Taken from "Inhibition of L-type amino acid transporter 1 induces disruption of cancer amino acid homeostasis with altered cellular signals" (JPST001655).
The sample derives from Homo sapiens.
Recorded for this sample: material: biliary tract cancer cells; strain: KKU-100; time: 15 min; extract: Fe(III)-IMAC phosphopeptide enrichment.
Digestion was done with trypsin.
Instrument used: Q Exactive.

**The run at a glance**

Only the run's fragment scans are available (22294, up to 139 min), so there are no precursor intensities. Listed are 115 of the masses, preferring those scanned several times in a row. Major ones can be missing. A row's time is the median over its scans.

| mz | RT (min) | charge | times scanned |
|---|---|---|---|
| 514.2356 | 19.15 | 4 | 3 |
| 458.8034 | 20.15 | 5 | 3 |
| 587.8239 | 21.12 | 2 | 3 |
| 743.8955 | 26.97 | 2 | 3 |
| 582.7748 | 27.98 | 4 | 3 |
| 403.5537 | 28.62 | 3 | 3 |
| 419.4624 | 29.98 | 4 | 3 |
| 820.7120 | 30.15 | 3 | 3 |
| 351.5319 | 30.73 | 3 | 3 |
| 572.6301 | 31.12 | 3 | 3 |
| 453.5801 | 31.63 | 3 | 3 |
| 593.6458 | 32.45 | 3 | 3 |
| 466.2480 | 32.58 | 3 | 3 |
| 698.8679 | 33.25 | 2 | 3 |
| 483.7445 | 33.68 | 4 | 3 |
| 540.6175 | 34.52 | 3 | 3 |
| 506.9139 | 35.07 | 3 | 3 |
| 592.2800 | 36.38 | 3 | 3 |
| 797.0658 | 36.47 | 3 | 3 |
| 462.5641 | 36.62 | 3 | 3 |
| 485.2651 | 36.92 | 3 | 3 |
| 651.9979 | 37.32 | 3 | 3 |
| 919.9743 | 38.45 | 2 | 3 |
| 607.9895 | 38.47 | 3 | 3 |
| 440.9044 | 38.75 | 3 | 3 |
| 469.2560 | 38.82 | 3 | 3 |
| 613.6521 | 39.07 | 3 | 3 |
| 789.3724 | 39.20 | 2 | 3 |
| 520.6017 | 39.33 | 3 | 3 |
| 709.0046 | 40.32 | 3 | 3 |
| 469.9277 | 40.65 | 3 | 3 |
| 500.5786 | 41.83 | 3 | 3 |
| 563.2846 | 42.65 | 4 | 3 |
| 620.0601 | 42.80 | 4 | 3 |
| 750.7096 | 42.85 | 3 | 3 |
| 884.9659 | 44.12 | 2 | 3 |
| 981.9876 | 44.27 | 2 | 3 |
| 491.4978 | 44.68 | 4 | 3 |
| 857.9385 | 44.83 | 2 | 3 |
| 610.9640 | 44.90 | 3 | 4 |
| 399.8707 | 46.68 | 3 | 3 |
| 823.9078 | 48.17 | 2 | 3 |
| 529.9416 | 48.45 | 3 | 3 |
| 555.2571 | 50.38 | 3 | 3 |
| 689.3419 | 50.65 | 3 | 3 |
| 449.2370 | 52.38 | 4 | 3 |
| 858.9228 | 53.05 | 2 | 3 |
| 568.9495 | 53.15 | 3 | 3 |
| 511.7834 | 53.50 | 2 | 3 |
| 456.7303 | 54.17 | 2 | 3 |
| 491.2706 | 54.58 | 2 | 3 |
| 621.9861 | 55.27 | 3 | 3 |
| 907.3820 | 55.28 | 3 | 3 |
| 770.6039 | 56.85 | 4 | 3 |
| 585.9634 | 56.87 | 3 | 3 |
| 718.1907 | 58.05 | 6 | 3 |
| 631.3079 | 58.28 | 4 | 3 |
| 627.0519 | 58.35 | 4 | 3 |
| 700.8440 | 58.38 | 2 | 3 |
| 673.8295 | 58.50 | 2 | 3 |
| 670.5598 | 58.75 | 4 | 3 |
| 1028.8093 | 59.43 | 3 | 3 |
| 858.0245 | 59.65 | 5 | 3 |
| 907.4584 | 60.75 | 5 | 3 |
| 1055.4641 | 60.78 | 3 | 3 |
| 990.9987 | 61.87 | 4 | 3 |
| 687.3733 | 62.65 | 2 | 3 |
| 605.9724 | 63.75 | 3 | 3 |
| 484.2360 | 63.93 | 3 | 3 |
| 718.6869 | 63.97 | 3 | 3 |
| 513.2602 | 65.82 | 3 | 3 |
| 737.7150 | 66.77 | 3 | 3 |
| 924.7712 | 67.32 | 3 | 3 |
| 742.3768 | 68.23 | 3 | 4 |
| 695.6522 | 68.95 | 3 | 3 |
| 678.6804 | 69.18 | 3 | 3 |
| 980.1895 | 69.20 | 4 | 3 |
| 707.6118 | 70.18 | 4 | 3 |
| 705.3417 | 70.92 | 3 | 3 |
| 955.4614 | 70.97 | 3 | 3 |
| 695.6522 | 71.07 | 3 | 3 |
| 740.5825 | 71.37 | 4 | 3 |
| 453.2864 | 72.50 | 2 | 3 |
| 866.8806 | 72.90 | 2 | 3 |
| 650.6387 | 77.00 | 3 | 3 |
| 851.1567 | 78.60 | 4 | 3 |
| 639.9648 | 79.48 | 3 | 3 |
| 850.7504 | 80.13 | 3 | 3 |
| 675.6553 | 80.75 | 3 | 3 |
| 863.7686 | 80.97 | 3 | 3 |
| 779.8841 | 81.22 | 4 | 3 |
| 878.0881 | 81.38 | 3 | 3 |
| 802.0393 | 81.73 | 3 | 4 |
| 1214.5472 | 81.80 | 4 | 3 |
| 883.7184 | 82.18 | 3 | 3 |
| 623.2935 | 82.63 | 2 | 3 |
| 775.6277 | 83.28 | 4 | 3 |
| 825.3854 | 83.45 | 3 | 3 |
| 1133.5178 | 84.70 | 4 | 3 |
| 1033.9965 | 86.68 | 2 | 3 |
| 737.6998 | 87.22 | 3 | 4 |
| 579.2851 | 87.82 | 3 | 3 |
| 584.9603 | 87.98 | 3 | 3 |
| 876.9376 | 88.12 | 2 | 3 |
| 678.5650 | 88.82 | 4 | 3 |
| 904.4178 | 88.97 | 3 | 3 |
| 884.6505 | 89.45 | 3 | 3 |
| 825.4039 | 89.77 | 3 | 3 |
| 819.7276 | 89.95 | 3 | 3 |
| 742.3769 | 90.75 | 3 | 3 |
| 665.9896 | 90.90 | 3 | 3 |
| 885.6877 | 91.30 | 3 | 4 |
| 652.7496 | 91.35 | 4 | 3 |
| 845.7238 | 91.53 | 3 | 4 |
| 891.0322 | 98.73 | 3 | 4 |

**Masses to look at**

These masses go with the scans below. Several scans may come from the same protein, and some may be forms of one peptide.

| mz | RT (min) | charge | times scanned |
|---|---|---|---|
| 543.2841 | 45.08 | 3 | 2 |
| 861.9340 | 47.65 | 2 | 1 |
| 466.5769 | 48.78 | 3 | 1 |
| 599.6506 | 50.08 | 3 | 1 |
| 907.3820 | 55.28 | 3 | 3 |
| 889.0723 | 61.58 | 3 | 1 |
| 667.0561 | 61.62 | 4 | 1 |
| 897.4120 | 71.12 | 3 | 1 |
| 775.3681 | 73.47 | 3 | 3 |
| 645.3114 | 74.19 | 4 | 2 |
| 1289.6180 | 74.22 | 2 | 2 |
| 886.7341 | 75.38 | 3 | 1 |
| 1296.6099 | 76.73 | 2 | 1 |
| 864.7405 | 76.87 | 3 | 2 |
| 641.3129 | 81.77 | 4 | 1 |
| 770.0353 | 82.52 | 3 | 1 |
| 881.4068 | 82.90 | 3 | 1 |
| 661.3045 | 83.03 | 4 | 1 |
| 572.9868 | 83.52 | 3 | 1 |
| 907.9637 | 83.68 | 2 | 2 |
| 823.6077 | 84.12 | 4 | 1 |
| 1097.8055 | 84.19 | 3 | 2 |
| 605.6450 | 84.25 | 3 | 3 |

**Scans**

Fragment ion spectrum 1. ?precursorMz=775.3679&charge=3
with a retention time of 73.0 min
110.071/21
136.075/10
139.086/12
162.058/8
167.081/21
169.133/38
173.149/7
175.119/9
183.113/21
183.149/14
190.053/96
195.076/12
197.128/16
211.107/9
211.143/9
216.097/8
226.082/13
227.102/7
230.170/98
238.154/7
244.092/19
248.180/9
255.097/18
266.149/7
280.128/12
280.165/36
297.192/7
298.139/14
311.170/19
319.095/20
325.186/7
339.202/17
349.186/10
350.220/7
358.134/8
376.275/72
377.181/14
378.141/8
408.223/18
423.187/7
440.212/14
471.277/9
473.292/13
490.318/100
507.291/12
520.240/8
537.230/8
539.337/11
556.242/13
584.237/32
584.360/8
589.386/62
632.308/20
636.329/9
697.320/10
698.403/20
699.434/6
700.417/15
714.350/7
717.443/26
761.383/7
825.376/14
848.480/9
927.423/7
Hits:
1. (ac)-M(ox)EVS(ph)PLQPVNENMQVNK(tmt) (confidence 99%)
From: DNA topoisomerase 2-alpha (TOP2A, P11388)
Fragment ions:
162.058,a1
190.053,b1
230.170,intact tag
255.097,b2-CH4SO
311.170,internal-PVN
319.095,b2
325.186,internal-QPV
339.202,internal-PLQ
358.134,internal-NEN
376.275,y1
378.141,internal-S(ph)PL
440.212,internal-PVNE
473.292,y2-NH3
490.318,y2
584.237,b5-H3PO4
589.386,y3
697.320,b6-H3PO4
699.434,y4-H2O
700.417,y4-NH3
717.443,y4
825.376,b7-H3PO4
848.480,y5

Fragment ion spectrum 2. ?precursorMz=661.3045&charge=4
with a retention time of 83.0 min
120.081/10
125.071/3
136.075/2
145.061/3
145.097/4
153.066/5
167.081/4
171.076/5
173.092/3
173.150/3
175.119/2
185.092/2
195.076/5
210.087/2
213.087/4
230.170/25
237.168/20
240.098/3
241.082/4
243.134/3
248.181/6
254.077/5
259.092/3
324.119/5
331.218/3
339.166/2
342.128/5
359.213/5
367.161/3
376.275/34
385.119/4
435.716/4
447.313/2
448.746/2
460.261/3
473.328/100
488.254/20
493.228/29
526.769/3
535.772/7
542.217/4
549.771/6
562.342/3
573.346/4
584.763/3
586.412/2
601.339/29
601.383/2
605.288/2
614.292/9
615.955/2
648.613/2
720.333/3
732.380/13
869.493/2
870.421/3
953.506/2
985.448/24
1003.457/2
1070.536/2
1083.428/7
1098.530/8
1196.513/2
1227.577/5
Hits:
1. (tmt)-EELMS(ph)S(ph)DLEETAGSTSIPK(tmt) (confidence 85%)
From: Nucleolar protein 56 (NOP56, O00567)
Fragment ions:
145.061,internal-GS
145.097,internal-TA-CO
173.092,internal-TA
230.170,intact tag
237.168,y2(2+)
241.082,internal-EE-H2O
243.134,internal-EL
259.092,internal-EE
331.218,a1
359.213,b1
376.275,y1
460.261,a2
473.328,y2
488.254,b2
573.346,a3
586.412,y3
601.339,b3
732.380,b4
1083.428,b7-H3PO4
1196.513,b8-H3PO4

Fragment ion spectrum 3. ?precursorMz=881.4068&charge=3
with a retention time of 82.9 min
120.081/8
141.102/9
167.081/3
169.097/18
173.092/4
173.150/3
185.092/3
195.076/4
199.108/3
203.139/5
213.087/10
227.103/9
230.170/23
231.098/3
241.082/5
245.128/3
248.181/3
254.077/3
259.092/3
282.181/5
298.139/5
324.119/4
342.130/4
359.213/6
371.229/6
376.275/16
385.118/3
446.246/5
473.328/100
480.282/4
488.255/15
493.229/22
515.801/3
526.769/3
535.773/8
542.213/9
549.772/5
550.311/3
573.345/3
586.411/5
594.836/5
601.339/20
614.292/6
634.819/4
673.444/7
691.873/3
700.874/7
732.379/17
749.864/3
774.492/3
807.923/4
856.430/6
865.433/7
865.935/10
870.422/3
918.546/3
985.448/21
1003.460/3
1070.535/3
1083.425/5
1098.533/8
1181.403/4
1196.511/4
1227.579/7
Same neutral mass as scan 2, at another charge and at about the same time. Recurring here: that scan's b1, b2, b3, b4, y1, y2 and y3.
Hits:
1. (tmt)-EELMS(ph)S(ph)DLEETAGSTSIPK(tmt) (confidence 95%)
From: Nucleolar protein 56 (NOP56, O00567)
Fragment ions:
173.092,internal-TA
213.087,internal-ET-H2O
230.170,intact tag
231.098,internal-ET
241.082,internal-EE-H2O
259.092,internal-EE
359.213,b1
376.275,y1
473.328,y2
488.255,b2
573.345,a3
586.411,y3
601.339,b3
673.444,y4
732.379,b4
774.492,y5
918.546,y7
1083.425,b7-H3PO4
1181.403,b7
1196.511,b8-H3PO4

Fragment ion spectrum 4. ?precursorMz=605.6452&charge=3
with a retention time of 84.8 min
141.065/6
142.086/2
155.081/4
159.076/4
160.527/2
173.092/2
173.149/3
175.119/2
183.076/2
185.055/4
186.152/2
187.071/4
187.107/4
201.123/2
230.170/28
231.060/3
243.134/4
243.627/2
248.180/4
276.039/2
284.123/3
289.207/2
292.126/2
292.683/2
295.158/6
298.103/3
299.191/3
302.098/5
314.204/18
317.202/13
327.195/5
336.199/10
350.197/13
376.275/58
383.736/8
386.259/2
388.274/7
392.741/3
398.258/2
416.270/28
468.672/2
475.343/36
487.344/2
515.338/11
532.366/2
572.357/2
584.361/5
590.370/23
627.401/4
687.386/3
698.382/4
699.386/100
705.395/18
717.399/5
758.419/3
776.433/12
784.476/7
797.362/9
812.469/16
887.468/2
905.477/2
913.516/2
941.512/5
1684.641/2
Hits:
1. (tmt)-SVVS(ph)DLEADDVK(tmt) (confidence 99%)
From: DNA topoisomerase 2-alpha (TOP2A, P11388)
Fragment ions:
159.076,internal-AD-CO
187.071,internal-AD
230.170,intact tag
231.060,internal-DD
243.134,internal-LE
289.207,a1
302.098,internal-ADD
317.202,b1
376.275,y1
388.274,a2
398.258,b2-H2O
416.270,b2
475.343,y2
487.344,a3
515.338,b3
572.357,y3-H2O
584.361,b4-H3PO4
590.370,y3
687.386,y4-H2O
699.386,b5-H3PO4
705.395,y4
758.419,y5-H2O
776.433,y5
797.362,b5
812.469,b6-H3PO4
887.468,y6-H2O
905.477,y6
941.512,b7-H3PO4

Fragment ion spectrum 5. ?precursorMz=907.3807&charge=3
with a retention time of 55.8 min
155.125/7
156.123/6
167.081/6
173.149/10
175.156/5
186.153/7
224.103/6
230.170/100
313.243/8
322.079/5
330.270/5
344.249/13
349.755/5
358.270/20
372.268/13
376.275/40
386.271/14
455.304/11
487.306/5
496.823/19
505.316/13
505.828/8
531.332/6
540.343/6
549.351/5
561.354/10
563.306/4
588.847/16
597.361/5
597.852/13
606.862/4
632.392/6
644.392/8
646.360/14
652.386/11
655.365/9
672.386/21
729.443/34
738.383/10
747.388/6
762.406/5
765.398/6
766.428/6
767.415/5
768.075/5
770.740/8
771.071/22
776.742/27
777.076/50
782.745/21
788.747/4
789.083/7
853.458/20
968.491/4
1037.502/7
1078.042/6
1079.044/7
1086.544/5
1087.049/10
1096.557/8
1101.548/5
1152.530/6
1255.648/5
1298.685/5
Hits:
1. (tmt)-RK(tmt)PS(ph)T(ph)S(ph)DDS(ph)DSNFEK(tmt) (confidence 90%)
From: DNA topoisomerase 2-alpha (TOP2A, P11388)
Fragment ions:
230.170,intact tag
372.268,b2(2+)
376.275,y1
386.271,b1
455.304,b4-H3PO4(2+)
487.306,y2-H2O
505.316,y2
652.386,y3
766.428,y4
853.458,y5
968.491,y6
1037.502,y7-H3PO4
1152.530,y8-H3PO4

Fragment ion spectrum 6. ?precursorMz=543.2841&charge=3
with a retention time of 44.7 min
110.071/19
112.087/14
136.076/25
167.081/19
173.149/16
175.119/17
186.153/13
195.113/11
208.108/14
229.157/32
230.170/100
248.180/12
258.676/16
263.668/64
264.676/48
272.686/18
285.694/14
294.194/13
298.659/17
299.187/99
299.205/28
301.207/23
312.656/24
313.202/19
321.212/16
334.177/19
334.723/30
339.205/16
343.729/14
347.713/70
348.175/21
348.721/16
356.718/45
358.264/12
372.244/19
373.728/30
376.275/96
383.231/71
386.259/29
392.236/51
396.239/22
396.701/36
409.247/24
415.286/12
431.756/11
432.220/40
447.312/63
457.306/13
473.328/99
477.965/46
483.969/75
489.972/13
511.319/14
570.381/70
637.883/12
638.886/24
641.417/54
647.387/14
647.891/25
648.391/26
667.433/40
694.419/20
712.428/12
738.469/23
Hits: no confident match

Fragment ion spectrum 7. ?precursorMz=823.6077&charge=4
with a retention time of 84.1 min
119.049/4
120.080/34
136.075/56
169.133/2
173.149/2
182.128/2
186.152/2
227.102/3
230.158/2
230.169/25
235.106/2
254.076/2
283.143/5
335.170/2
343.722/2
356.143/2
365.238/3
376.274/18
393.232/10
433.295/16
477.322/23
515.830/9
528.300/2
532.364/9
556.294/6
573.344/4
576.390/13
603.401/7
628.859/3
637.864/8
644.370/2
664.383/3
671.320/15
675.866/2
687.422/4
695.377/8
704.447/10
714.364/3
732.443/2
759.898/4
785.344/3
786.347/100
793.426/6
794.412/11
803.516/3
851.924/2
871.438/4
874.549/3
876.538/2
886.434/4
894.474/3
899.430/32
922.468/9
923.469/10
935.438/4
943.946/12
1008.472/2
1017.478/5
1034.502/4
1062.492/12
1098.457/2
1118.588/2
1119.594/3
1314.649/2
Hits:
1. (tmt)-YYDDIYFDS(ph)DS(ph)EDEDRAVQVTK(tmt) (confidence 98%)
From: E2F-associated phosphoprotein (EAPP, Q56P03)
Fragment ions:
120.080,immonium F
136.075,immonium Y
230.158,y2-H2O(2+)
230.169,intact tag
343.722,y4-H2O(2+)
365.238,a1
376.274,y1
393.232,b1
477.322,y2
515.830,y7(2+)
528.300,a2
556.294,b2
573.344,y8(2+)
576.390,y3
628.859,y9-H2O(2+)
637.864,y9(2+)
671.320,b3
687.422,y4-NH3
695.377,y10(2+)
704.447,y4
759.898,y11(2+)
786.347,b4
794.412,y12-H3PO4(2+)
803.516,y5
851.924,y13-H3PO4(2+)
871.438,a5
874.549,y6
899.430,b5
1034.502,a6
1062.492,b6

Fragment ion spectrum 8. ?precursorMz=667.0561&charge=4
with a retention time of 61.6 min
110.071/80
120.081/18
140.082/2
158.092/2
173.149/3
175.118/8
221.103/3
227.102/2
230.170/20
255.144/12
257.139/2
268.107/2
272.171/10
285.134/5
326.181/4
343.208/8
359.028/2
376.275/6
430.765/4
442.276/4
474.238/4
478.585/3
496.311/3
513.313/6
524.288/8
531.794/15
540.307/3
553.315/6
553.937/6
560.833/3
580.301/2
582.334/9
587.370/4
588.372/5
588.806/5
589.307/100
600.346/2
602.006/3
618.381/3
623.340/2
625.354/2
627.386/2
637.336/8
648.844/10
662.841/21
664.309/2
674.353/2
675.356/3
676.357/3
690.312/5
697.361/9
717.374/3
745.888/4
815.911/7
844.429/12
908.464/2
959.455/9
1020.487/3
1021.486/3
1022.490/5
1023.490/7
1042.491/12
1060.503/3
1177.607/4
Hits:
1. (tmt)-SK(tmt)GESDDFHM(ox)DFDS(ph)AVAPR (confidence 99%)
From: DNA topoisomerase 2-alpha (TOP2A, P11388)
Fragment ions:
110.071,immonium H
120.081,immonium F
158.092,y1-NH3
175.118,y1
230.170,intact tag
255.144,y2-NH3
257.139,internal-FH-CO
272.171,y2
285.134,internal-FH
326.181,y3-NH3
343.208,y3
430.765,b4(2+)
442.276,y4
513.313,y5
531.794,b6(2+)
580.301,b7-H2O(2+)
582.334,y6-H3PO4
589.307,b7(2+)
662.841,b8(2+)
697.361,y7-H3PO4
844.429,y8-H3PO4
959.455,y9-H3PO4
1177.607,b7

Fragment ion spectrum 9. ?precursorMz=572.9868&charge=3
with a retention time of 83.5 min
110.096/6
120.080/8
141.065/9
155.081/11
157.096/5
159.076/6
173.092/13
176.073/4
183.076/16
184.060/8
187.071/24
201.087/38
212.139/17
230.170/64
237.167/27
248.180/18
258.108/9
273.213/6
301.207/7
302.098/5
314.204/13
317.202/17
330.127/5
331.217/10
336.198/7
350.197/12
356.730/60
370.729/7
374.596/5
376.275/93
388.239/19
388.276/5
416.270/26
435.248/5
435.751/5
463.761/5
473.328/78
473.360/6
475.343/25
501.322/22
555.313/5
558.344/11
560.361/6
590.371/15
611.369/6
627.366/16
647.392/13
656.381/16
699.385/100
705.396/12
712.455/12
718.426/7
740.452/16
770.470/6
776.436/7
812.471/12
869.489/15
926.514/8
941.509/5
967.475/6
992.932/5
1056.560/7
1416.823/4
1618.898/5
Against scan 4, the neutral mass is about 97.98 Da lighter. Recurring here: scan 4's b1, b2, y1, y2, y3, y4 and y5. Shifted by that mass: that scan's b5 to 699.385.
Hits:
1. (tmt)-SVVS(-h2o)DLEADDVK(tmt) (confidence 80%)
2. (tmt)-SVVSD(-h2o)LEADDVK(tmt) (confidence 5%)
These differ only in where the modification sits.
From: DNA topoisomerase 2-alpha (TOP2A, P11388)
Fragment ions, taking the likeliest candidate:
230.170,intact tag
302.098,internal-ADD
317.202,b1
330.127,internal-DDV
376.275,y1
388.276,a2
416.270,b2
475.343,y2
590.371,y3
699.385,b5
705.396,y4
776.436,y5
812.471,b6
941.509,b7

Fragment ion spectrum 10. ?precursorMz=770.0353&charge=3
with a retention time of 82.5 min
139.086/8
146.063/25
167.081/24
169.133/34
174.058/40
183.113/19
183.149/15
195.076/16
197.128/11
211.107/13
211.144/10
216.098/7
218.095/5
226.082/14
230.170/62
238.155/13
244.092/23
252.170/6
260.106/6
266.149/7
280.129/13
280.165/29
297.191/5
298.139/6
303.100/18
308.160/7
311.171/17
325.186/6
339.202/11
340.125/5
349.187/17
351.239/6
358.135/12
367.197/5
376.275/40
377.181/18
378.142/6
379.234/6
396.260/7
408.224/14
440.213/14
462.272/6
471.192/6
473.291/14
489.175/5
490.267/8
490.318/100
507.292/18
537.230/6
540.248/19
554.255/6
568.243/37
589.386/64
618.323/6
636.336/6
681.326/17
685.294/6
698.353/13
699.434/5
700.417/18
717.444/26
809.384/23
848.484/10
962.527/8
Relative to scan 1, the neutral mass is about 16.00 Da lighter. Recurring here: scan 1's y1, y2, y3, y4 and y5. Shifted by that mass: that scan's b1 to 174.058, b2 to 303.100.
Hits:
1. (ac)-MEVS(ph)PLQPVNENMQVNK(tmt) (confidence 99%)
From: DNA topoisomerase 2-alpha (TOP2A, P11388)
Fragment ions:
146.063,a1
169.133,internal-PV-CO
174.058,b1
183.149,internal-PL-CO
197.128,internal-PV
211.144,internal-PL
216.098,internal-NE-CO
226.082,internal-NE-H2O
230.170,intact tag
244.092,internal-NE
260.106,internal-MQ
303.100,b2
311.171,internal-PVN
325.186,internal-QPV
339.202,internal-PLQ
340.125,internal-NEN-H2O
358.135,internal-NEN
376.275,y1
378.142,internal-S(ph)PL
440.213,internal-PVNE
471.192,b4-H3PO4
473.291,y2-NH3
489.175,internal-NENM
490.318,y2
554.255,internal-PVNEN
568.243,b5-H3PO4
589.386,y3
681.326,b6-H3PO4
685.294,internal-PVNENM
699.434,y4-H2O
700.417,y4-NH3
717.444,y4
809.384,b7-H3PO4
848.484,y5
962.527,y6

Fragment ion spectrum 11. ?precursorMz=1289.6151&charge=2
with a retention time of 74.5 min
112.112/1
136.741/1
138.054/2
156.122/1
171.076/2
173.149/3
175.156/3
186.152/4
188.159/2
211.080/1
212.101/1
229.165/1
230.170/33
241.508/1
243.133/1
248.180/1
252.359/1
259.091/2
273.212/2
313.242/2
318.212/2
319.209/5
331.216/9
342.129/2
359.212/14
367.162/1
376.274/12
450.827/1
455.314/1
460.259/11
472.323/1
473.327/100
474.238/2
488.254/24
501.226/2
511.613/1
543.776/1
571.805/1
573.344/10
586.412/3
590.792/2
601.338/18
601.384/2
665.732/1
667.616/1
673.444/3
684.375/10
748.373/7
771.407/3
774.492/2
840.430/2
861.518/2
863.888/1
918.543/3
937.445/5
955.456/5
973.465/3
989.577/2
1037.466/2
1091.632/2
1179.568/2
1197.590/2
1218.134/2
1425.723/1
Relative to scan 2, this peptide measures about 63.97 Da lighter. Shared peaks include scan 2's b1, b2, b3, y1, y2 and y3.
Hits:
1. (tmt)-EELM(ox)SSDLEET(ph)AGSTSIPK(tmt) (confidence 90%)
2. (tmt)-EELM(ox)SS(ph)DLEETAGSTSIPK(tmt) (confidence 5%)
These differ only in where the modification sits.
From: Nucleolar protein 56 (NOP56, O00567)
Fragment ions, taking the likeliest candidate:
230.170,intact tag
243.133,internal-EL
259.091,internal-EE
331.216,a1
359.212,b1
376.274,y1
455.314,y2-H2O
460.259,a2
473.327,y2
488.254,b2
573.344,a3
586.412,y3
601.338,b3
673.444,y4
684.375,b4-CH4SO
748.373,b4
771.407,b5-CH4SO
774.492,y5
861.518,y6
918.543,y7
973.465,b7-CH4SO
989.577,y8
1037.466,b7

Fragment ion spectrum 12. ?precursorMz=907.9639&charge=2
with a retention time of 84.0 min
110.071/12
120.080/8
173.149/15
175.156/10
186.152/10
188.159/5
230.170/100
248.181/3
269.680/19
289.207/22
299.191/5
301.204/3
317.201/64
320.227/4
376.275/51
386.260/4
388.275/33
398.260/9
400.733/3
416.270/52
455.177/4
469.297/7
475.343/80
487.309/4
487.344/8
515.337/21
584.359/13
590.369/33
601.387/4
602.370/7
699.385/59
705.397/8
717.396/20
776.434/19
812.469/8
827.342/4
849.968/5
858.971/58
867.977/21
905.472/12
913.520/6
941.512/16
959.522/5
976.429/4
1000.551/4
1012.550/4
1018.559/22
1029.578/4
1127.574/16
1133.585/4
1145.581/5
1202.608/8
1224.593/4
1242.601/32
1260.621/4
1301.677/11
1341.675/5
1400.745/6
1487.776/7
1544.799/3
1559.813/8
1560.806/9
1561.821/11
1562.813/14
Same neutral mass as scan 4, at another charge. The peaks in common include scan 4's b2, b3, y1, y2, y3, y4, y5 and y6.
Hits:
1. (tmt)-SVVS(ph)DLEADDVK(tmt) (confidence 99%)
From: DNA topoisomerase 2-alpha (TOP2A, P11388)
Fragment ions:
230.170,intact tag
289.207,a1
317.201,b1
376.275,y1
388.275,a2
398.260,b2-H2O
416.270,b2
475.343,y2
487.344,a3
515.337,b3
584.359,b4-H3PO4
590.369,y3
699.385,b5-H3PO4
705.397,y4
776.434,y5
812.469,b6-H3PO4
858.971,parent-H3PO4(2+)
905.472,y6
941.512,b7-H3PO4
1000.551,y7-H2O
1012.550,b8-H3PO4
1018.559,y7
1127.574,b9-H3PO4
1133.585,y8
1202.608,y9-H3PO4
1242.601,b10-H3PO4
1301.677,y10-H3PO4
1341.675,b11-H3PO4
1400.745,y11-H3PO4

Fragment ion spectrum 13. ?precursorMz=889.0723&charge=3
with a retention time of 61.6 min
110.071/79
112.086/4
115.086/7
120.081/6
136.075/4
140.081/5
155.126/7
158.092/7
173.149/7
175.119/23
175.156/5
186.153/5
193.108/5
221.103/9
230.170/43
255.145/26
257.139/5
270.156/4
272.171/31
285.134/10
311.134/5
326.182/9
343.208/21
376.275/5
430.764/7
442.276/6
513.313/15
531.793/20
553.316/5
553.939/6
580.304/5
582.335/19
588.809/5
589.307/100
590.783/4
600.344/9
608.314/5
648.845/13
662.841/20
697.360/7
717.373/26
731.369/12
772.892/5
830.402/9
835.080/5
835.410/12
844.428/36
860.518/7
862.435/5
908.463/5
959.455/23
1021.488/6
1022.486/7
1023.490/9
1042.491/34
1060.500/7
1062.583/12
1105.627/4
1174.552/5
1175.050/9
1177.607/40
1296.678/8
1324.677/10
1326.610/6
Same neutral mass as scan 8, in a different charge state and at about the same time. Recurring here: scan 8's b7, b7(2+), b8(2+), y1, y2, y3, y4 and y5.
Hits:
1. (tmt)-SK(tmt)GESDDFHM(ox)DFDS(ph)AVAPR (confidence 99%)
From: DNA topoisomerase 2-alpha (TOP2A, P11388)
Fragment ions:
110.071,immonium H
112.086,immonium R-NH3
120.081,immonium F
158.092,y1-NH3
175.119,y1
230.170,intact tag
255.145,y2-NH3
257.139,internal-FH-CO
272.171,y2
285.134,internal-FH
326.182,y3-NH3
343.208,y3
430.764,b4(2+)
442.276,y4
513.313,y5
531.793,b6(2+)
580.304,b7-H2O(2+)
582.335,y6-H3PO4
589.307,b7(2+)
662.841,b8(2+)
697.360,y7-H3PO4
731.369,b9(2+)
844.428,y8-H3PO4
860.518,b4
959.455,y9-H3PO4
1062.583,b6
1177.607,b7
1296.678,a8
1324.677,b8

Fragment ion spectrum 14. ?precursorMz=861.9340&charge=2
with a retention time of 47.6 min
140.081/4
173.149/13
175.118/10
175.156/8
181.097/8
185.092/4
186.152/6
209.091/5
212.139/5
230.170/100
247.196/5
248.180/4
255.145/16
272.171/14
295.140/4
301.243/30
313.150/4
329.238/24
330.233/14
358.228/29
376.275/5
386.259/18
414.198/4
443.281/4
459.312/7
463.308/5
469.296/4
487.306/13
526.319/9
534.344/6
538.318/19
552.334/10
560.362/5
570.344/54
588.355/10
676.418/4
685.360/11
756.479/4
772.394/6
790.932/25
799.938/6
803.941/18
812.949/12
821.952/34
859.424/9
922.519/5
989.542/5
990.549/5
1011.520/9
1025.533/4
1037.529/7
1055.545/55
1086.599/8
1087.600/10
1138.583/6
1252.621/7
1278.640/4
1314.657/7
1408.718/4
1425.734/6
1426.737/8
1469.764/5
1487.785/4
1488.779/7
Hits:
1. (tmt)-VGTT(ph)PVSSPSQTPR (confidence 98%)
From: Neurobeachin-like protein 2 (NBEAL2, Q6ZNJ1)
Fragment ions:
175.118,y1
230.170,intact tag
255.145,y2-NH3
272.171,y2
295.140,internal-PSQ-H2O
301.243,a1
313.150,internal-PSQ
329.238,b1
386.259,b2
414.198,internal-PSQT
459.312,a3
469.296,b3-H2O
487.306,b3
570.344,b4-H3PO4
685.360,y6
772.394,y7
812.949,parent-H3PO4(2+)
859.424,y8
1037.529,y10-H2O
1055.545,y10
1138.583,y11-H3PO4

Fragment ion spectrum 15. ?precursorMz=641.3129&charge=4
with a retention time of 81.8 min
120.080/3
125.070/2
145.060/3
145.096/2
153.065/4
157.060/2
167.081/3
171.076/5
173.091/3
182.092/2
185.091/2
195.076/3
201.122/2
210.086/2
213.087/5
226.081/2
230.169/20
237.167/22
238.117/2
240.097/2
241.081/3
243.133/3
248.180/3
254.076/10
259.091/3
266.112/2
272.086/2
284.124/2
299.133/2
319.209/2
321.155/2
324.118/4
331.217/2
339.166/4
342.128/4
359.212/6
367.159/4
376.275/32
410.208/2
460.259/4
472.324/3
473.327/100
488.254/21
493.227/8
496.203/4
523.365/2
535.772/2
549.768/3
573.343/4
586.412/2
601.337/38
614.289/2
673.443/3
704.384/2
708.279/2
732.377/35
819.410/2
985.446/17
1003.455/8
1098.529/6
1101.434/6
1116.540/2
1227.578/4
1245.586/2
Relative to scan 2, the neutral mass is about 79.97 Da lighter. The peaks in common include that scan's b1, b2, b3, b4, y1, y2, y2(2+) and y3.
Hits:
1. (tmt)-EELMSS(ph)DLEETAGSTSIPK(tmt) (confidence 95%)
From: Nucleolar protein 56 (NOP56, O00567)
Fragment ions:
145.060,internal-GS
145.096,internal-TA-CO
173.091,internal-TA
201.122,internal-SI
230.169,intact tag
237.167,y2(2+)
241.081,internal-EE-H2O
243.133,internal-EL
259.091,internal-EE
331.217,a1
359.212,b1
376.275,y1
460.259,a2
473.327,y2
488.254,b2
573.343,a3
586.412,y3
601.337,b3
673.443,y4
704.384,a4
732.377,b4
819.410,b5
1003.455,b7-H3PO4
1101.434,b7
1116.540,b8-H3PO4
1245.586,b9-H3PO4

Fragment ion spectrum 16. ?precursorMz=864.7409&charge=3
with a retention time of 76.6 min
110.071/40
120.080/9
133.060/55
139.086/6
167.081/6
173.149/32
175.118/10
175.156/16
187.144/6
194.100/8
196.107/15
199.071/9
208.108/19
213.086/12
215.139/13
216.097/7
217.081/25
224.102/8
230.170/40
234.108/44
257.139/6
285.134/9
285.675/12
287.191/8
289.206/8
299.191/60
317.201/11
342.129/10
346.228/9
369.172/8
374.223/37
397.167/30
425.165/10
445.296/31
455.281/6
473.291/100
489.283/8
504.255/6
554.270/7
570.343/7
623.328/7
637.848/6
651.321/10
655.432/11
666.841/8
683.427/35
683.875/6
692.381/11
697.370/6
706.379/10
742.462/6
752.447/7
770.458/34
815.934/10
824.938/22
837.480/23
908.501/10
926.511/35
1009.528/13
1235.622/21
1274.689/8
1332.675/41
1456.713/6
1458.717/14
Hits:
1. (tmt)-GSVPLSSS(ph)PPATHFPDETEITN (confidence 55%)
2. (tmt)-GSVPLSS(ph)SPPATHFPDETEITN (confidence 25%)
These differ only in where the modification sits.
From: DNA topoisomerase 2-alpha (TOP2A, P11388)
Fragment ions, taking the likeliest candidate:
110.071,immonium H
120.080,immonium F
133.060,y1
187.144,internal-IT-CO
213.086,internal-PD
215.139,internal-IT
216.097,y2-H2O
217.081,y2-NH3
230.170,intact tag
234.108,y2
257.139,internal-HF-CO
285.134,internal-HF
287.191,b1
342.129,internal-PDE
346.228,a2
374.223,b2
445.296,a3
455.281,b3-H2O
473.291,b3
504.255,internal-PPATH
554.270,internal-PATHF
570.343,b4
651.321,internal-PPATHF
655.432,a5
683.427,b5
742.462,a6
752.447,b6-H2O
770.458,b6
926.511,b8-H3PO4

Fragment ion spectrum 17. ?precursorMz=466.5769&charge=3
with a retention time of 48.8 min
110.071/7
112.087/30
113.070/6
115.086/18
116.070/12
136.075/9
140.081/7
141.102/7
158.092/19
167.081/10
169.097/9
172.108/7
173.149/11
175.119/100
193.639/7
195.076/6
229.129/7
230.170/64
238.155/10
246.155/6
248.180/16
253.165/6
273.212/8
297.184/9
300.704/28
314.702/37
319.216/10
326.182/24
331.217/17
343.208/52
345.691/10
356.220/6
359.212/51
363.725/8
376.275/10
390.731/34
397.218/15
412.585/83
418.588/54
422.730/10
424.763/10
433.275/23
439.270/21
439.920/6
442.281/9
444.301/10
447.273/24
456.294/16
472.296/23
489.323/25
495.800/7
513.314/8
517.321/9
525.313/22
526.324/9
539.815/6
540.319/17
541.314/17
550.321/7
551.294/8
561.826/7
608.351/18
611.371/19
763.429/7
Hits:
1. (tmt)-ELRM(ox)S(ph)LPAR (confidence 99%)
From: Protein Shroom1 (SHROOM1, Q2M3G4)
Fragment ions:
112.087,immonium R-NH3
158.092,y1-NH3
172.108,y3(2+)
175.119,y1
229.129,y2-NH3
230.170,intact tag
246.155,y2
314.702,b3(2+)
326.182,y3-NH3
331.217,a1
343.208,y3
359.212,b1
422.730,b5-H3PO4(2+)
444.301,a2
456.294,y4
472.296,b2
525.313,y5-H3PO4
611.371,b3-NH3

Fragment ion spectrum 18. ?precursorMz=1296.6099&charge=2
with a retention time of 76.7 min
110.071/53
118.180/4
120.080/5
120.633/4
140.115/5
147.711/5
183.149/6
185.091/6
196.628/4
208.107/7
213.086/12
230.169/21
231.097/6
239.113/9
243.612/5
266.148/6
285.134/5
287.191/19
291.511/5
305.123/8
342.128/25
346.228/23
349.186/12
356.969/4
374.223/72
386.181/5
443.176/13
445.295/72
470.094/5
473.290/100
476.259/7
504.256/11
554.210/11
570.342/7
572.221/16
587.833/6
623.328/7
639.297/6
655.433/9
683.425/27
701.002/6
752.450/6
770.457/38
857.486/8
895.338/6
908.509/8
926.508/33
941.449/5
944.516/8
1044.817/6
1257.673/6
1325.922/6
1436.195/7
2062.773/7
Hits:
1. (tmt)-GSVPLSSSPPATHFPDET(ph)EITN (confidence 25%)
2. (tmt)-GSVPLSSSPPAT(ph)HFPDETEITN (confidence 25%)
3. (tmt)-GSVPLSSSPPATHFPDETEIT(ph)N (confidence 20%)
4. (tmt)-GSVPLSSS(ph)PPATHFPDETEITN (confidence 15%)
These differ only in where the modification sits.
From: DNA topoisomerase 2-alpha (TOP2A, P11388)
Fragment ions, taking the likeliest candidate:
110.071,immonium H
120.080,immonium F
185.091,internal-SP
213.086,internal-PD
230.169,intact tag
239.113,internal-TH
266.148,internal-PPA
285.134,internal-HF
287.191,b1
342.128,internal-PDE
346.228,a2
374.223,b2
386.181,internal-THF
445.295,a3
473.290,b3
504.256,internal-PPATH
570.342,b4
655.433,a5
683.425,b5
752.450,b6-H2O
770.457,b6
857.486,b7
926.508,b8-H2O
944.516,b8

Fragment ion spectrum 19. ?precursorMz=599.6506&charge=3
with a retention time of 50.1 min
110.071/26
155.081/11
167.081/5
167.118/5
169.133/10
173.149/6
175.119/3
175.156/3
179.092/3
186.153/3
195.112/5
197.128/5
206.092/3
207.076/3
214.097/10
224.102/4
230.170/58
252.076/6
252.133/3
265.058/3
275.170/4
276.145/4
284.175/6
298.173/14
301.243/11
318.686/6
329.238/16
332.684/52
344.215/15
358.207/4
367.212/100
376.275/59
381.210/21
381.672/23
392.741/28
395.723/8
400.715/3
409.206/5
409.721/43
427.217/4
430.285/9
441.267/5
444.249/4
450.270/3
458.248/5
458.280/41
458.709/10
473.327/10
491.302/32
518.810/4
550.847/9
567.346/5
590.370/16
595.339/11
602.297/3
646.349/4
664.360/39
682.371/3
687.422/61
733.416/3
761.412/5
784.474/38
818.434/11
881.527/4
Hits:
1. (tmt)-VEHS(ph)PGPPPVDK(tmt) (confidence 99%)
From: YY1-associated protein 1 (YY1AP1, Q9H869)
Fragment ions:
110.071,immonium H
155.081,internal-PG
167.118,internal-PP-CO
169.133,internal-PV-CO
195.112,internal-PP
197.128,internal-PV
230.170,intact tag
252.133,internal-PGP
265.058,internal-S(ph)P
298.173,b3(2+)
301.243,a1
329.238,b1
332.684,b4-H3PO4(2+)
344.215,y4(2+)
376.275,y1
381.210,b5-H3PO4(2+)
381.672,b4(2+)
392.741,y5(2+)
409.206,internal-PPVD
409.721,b6-H3PO4(2+)
430.285,a2
441.267,y6(2+)
458.248,b7-H3PO4(2+)
458.280,b2
458.709,b6(2+)
491.302,y2
567.346,a3
590.370,y3
595.339,b3
664.360,b4-H3PO4
687.422,y4
761.412,b5-H3PO4
784.474,y5
818.434,b6-H3PO4
881.527,y6

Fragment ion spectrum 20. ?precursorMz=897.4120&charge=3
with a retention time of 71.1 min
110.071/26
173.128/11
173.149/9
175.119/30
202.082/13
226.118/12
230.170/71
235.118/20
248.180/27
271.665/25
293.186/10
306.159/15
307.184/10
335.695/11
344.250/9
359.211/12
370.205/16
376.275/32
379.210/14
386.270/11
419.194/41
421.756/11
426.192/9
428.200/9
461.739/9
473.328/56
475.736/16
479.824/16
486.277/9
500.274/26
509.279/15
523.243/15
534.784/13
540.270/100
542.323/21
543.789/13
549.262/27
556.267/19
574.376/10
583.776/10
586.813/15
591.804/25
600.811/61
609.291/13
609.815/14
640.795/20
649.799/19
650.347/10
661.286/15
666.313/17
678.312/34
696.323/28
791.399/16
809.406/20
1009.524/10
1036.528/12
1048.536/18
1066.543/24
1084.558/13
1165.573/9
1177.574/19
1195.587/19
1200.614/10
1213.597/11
Hits:
1. (tmt)-RSS(ph)AGSLESNVEGSIISS(ph)PHMR (confidence 70%)
2. (tmt)-RS(ph)SAGSLESNVEGSIISS(ph)PHMR (confidence 25%)
These differ only in where the modification sits.
From: Isoform 3 of IQ motif and SEC7 domain-containing protein 1 (IQSEC1, Q6DN90-3)
Fragment ions, taking the likeliest candidate:
110.071,immonium H
175.119,y1
202.082,internal-SN
230.170,intact tag
235.118,internal-PH
271.665,b3-H3PO4(2+)
306.159,y2
307.184,b4-H3PO4(2+)
335.695,b5-H3PO4(2+)
379.210,b6-H3PO4(2+)
386.270,b1
419.194,b6-H2O(2+)
426.192,y3-NH3
428.200,b6(2+)
475.736,b7-H2O(2+)
500.274,b8-H3PO4(2+)
523.243,y4-NH3
540.270,y4
542.323,b3-H3PO4
543.789,b9-H3PO4(2+)
549.262,b8(2+)
583.776,b9-H2O(2+)
600.811,b10-H3PO4(2+)
609.291,y5-H3PO4
640.795,b10-H2O(2+)
649.799,b10(2+)
650.347,b11-H3PO4(2+)
696.323,y6-H3PO4
809.406,y7-H3PO4
1009.524,y9-H3PO4
1066.543,y10-H3PO4
1195.587,y11-H3PO4
1200.614,b10-H3PO4

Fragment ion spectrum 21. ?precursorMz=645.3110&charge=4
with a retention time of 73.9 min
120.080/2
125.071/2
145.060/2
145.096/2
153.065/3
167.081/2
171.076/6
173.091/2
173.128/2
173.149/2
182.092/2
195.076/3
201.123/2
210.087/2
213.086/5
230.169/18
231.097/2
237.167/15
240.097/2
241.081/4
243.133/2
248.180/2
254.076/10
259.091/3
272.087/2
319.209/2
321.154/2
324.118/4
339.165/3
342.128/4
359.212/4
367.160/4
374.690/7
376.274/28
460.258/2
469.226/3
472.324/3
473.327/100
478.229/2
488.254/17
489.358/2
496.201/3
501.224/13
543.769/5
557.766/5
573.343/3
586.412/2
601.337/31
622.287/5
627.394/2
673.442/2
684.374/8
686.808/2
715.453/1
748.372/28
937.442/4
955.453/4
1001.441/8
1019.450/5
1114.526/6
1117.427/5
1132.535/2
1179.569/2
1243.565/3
Same neutral mass as scan 11, at another charge. A modification may sit on another residue here, which would move the fragments between the two sites. Shared peaks include that scan's b1, b2, b3, b4, y1, y2, y3 and y4.
Hits:
1. (tmt)-EELM(ox)S(ph)SDLEETAGSTSIPK(tmt) (confidence 50%)
2. (tmt)-EELM(ox)SS(ph)DLEETAGSTSIPK(tmt) (confidence 45%)
These differ only in where the modification sits.
From: Nucleolar protein 56 (NOP56, O00567)
Fragment ions, taking the likeliest candidate:
145.060,internal-GS
145.096,internal-TA-CO
173.091,internal-TA
173.128,internal-SI-CO
201.123,internal-SI
213.086,internal-ET-H2O
230.169,intact tag
231.097,internal-ET
237.167,y2(2+)
241.081,internal-EE-H2O
243.133,internal-EL
259.091,internal-EE
359.212,b1
376.274,y1
460.258,a2
473.327,y2
488.254,b2
573.343,a3
586.412,y3
601.337,b3
673.442,y4
684.374,b4-CH4SO
748.372,b4
1019.450,b7-H3PO4
1117.427,b7
1132.535,b8-H3PO4

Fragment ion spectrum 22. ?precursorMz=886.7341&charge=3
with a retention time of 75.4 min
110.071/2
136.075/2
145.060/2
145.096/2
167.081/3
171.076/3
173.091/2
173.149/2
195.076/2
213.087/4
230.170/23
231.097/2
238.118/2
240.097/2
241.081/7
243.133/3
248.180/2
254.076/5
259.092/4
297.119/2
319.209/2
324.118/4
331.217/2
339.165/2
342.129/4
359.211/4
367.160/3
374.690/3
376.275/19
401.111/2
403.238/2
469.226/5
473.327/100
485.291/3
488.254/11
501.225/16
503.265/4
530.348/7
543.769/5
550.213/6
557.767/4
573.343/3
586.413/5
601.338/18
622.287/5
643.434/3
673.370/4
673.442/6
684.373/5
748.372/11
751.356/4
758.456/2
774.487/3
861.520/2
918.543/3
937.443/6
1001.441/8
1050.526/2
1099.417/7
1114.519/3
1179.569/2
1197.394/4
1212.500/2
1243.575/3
Relative to scan 11, this peptide measures about 79.96 Da heavier. The peaks in common include scan 11's b4, y1, y2, y3, y4, y5, y6 and y7.
Hits:
1. (tmt)-EELM(ox)S(ph)S(ph)DLEETAGSTSIPK(tmt) (confidence 99%)
From: Nucleolar protein 56 (NOP56, O00567)
Fragment ions:
145.060,internal-GS
145.096,internal-TA-CO
173.091,internal-TA
213.087,internal-ET-H2O
230.170,intact tag
231.097,internal-ET
241.081,internal-EE-H2O
243.133,internal-EL
259.092,internal-EE
331.217,a1
359.211,b1
376.275,y1
473.327,y2
488.254,b2
573.343,a3
586.413,y3
601.338,b3
673.442,y4
684.373,b4-CH4SO
748.372,b4
774.487,y5
861.520,y6
918.543,y7
1099.417,b7-H3PO4
1197.394,b7
1212.500,b8-H3PO4

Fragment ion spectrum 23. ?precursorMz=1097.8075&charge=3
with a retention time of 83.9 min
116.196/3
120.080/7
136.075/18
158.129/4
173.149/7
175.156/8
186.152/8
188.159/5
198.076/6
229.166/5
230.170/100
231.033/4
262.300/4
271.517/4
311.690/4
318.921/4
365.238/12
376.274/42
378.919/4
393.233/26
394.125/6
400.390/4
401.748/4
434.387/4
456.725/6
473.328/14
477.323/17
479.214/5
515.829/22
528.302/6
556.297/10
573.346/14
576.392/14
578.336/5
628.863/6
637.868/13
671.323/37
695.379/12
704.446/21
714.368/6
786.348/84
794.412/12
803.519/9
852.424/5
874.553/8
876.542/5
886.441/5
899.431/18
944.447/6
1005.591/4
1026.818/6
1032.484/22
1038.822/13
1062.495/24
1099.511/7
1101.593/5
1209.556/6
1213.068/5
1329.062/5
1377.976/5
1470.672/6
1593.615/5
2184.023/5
The same neutral mass as scan 7, in a different charge state and at about the same time. Recurring here: scan 7's y3, y4, y5, y6, y7(2+), y8(2+), y9(2+) and y10(2+).
Hits:
1. (tmt)-YYDDIYFDS(ph)DS(ph)EDEDRAVQVTK(tmt) (confidence 99%)
From: E2F-associated phosphoprotein (EAPP, Q56P03)
Fragment ions:
120.080,immonium F
136.075,immonium Y
230.170,intact tag
365.238,a1
376.274,y1
393.233,b1
394.125,internal-YDD
477.323,y2
515.829,y7(2+)
528.302,a2
556.297,b2
573.346,y8(2+)
576.392,y3
628.863,y9-H2O(2+)
637.868,y9(2+)
671.323,b3
695.379,y10(2+)
704.446,y4
786.348,b4
794.412,y12-H3PO4(2+)
803.519,y5
874.553,y6
899.431,b5
1062.495,b6
1209.556,b7

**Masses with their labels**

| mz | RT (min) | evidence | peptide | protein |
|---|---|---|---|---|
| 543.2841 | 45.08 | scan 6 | unknown | - |
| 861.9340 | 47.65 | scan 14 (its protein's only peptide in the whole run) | (tmt)-VGTT(ph)PVSSPSQTPR | NBEAL2 (rests on one peptide) |
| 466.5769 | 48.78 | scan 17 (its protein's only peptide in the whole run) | (tmt)-ELRM(ox)S(ph)LPAR | SHROOM1 (rests on one peptide) |
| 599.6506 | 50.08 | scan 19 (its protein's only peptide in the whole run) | (tmt)-VEHS(ph)PGPPPVDK(tmt) | YY1AP1 (rests on one peptide) |
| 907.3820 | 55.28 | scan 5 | (tmt)-RK(tmt)PS(ph)T(ph)S(ph)DDS(ph)DSNFEK(tmt) | TOP2A |
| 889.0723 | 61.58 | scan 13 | (tmt)-SK(tmt)GESDDFHM(ox)DFDS(ph)AVAPR | TOP2A |
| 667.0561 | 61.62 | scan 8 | (tmt)-SK(tmt)GESDDFHM(ox)DFDS(ph)AVAPR | TOP2A |
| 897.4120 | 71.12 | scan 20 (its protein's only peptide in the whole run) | (tmt)-RSS(ph)AGSLESNVEGSIISS(ph)PHMR (site uncertain) | IQSEC1 (rests on one peptide) |
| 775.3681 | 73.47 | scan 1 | (ac)-M(ox)EVS(ph)PLQPVNENMQVNK(tmt) | TOP2A |
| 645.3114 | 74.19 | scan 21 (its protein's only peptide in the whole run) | (tmt)-EELM(ox)S(ph)SDLEETAGSTSIPK(tmt) (site uncertain) | NOP56 (rests on one peptide) |
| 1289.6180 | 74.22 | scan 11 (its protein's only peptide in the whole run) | (tmt)-EELM(ox)SSDLEET(ph)AGSTSIPK(tmt) (site uncertain) | NOP56 (rests on one peptide) |
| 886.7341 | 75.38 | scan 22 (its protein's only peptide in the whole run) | (tmt)-EELM(ox)S(ph)S(ph)DLEETAGSTSIPK(tmt) | NOP56 (rests on one peptide) |
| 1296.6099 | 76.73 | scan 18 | (tmt)-GSVPLSSSPPATHFPDET(ph)EITN (site uncertain) | TOP2A |
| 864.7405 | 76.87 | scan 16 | (tmt)-GSVPLSSS(ph)PPATHFPDETEITN (site uncertain) | TOP2A |
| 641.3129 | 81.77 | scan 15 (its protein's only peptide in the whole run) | (tmt)-EELMSS(ph)DLEETAGSTSIPK(tmt) | NOP56 (rests on one peptide) |
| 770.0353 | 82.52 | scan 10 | (ac)-MEVS(ph)PLQPVNENMQVNK(tmt) | TOP2A |
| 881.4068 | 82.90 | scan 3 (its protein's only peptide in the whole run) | (tmt)-EELMS(ph)S(ph)DLEETAGSTSIPK(tmt) | NOP56 (rests on one peptide) |
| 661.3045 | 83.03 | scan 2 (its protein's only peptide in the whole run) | (tmt)-EELMS(ph)S(ph)DLEETAGSTSIPK(tmt) | NOP56 (rests on one peptide) |
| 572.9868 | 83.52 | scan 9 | (tmt)-SVVS(-h2o)DLEADDVK(tmt) (site uncertain) | TOP2A |
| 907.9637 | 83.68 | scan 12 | (tmt)-SVVS(ph)DLEADDVK(tmt) | TOP2A |
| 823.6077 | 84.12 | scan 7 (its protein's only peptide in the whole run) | (tmt)-YYDDIYFDS(ph)DS(ph)EDEDRAVQVTK(tmt) | EAPP (rests on one peptide) |
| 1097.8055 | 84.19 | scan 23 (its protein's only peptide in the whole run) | (tmt)-YYDDIYFDS(ph)DS(ph)EDEDRAVQVTK(tmt) | EAPP (rests on one peptide) |
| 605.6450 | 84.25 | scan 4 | (tmt)-SVVS(ph)DLEADDVK(tmt) | TOP2A |

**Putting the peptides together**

- Scans 1, 4, 5, 8, 9, 10, 12, 13, 16 and 18: 5 peptides of DNA topoisomerase 2-alpha (TOP2A, P11388). These scans cover residues 1-17, 1374-1407, 1466-1480 and 1491-1509 of its 1531 residues.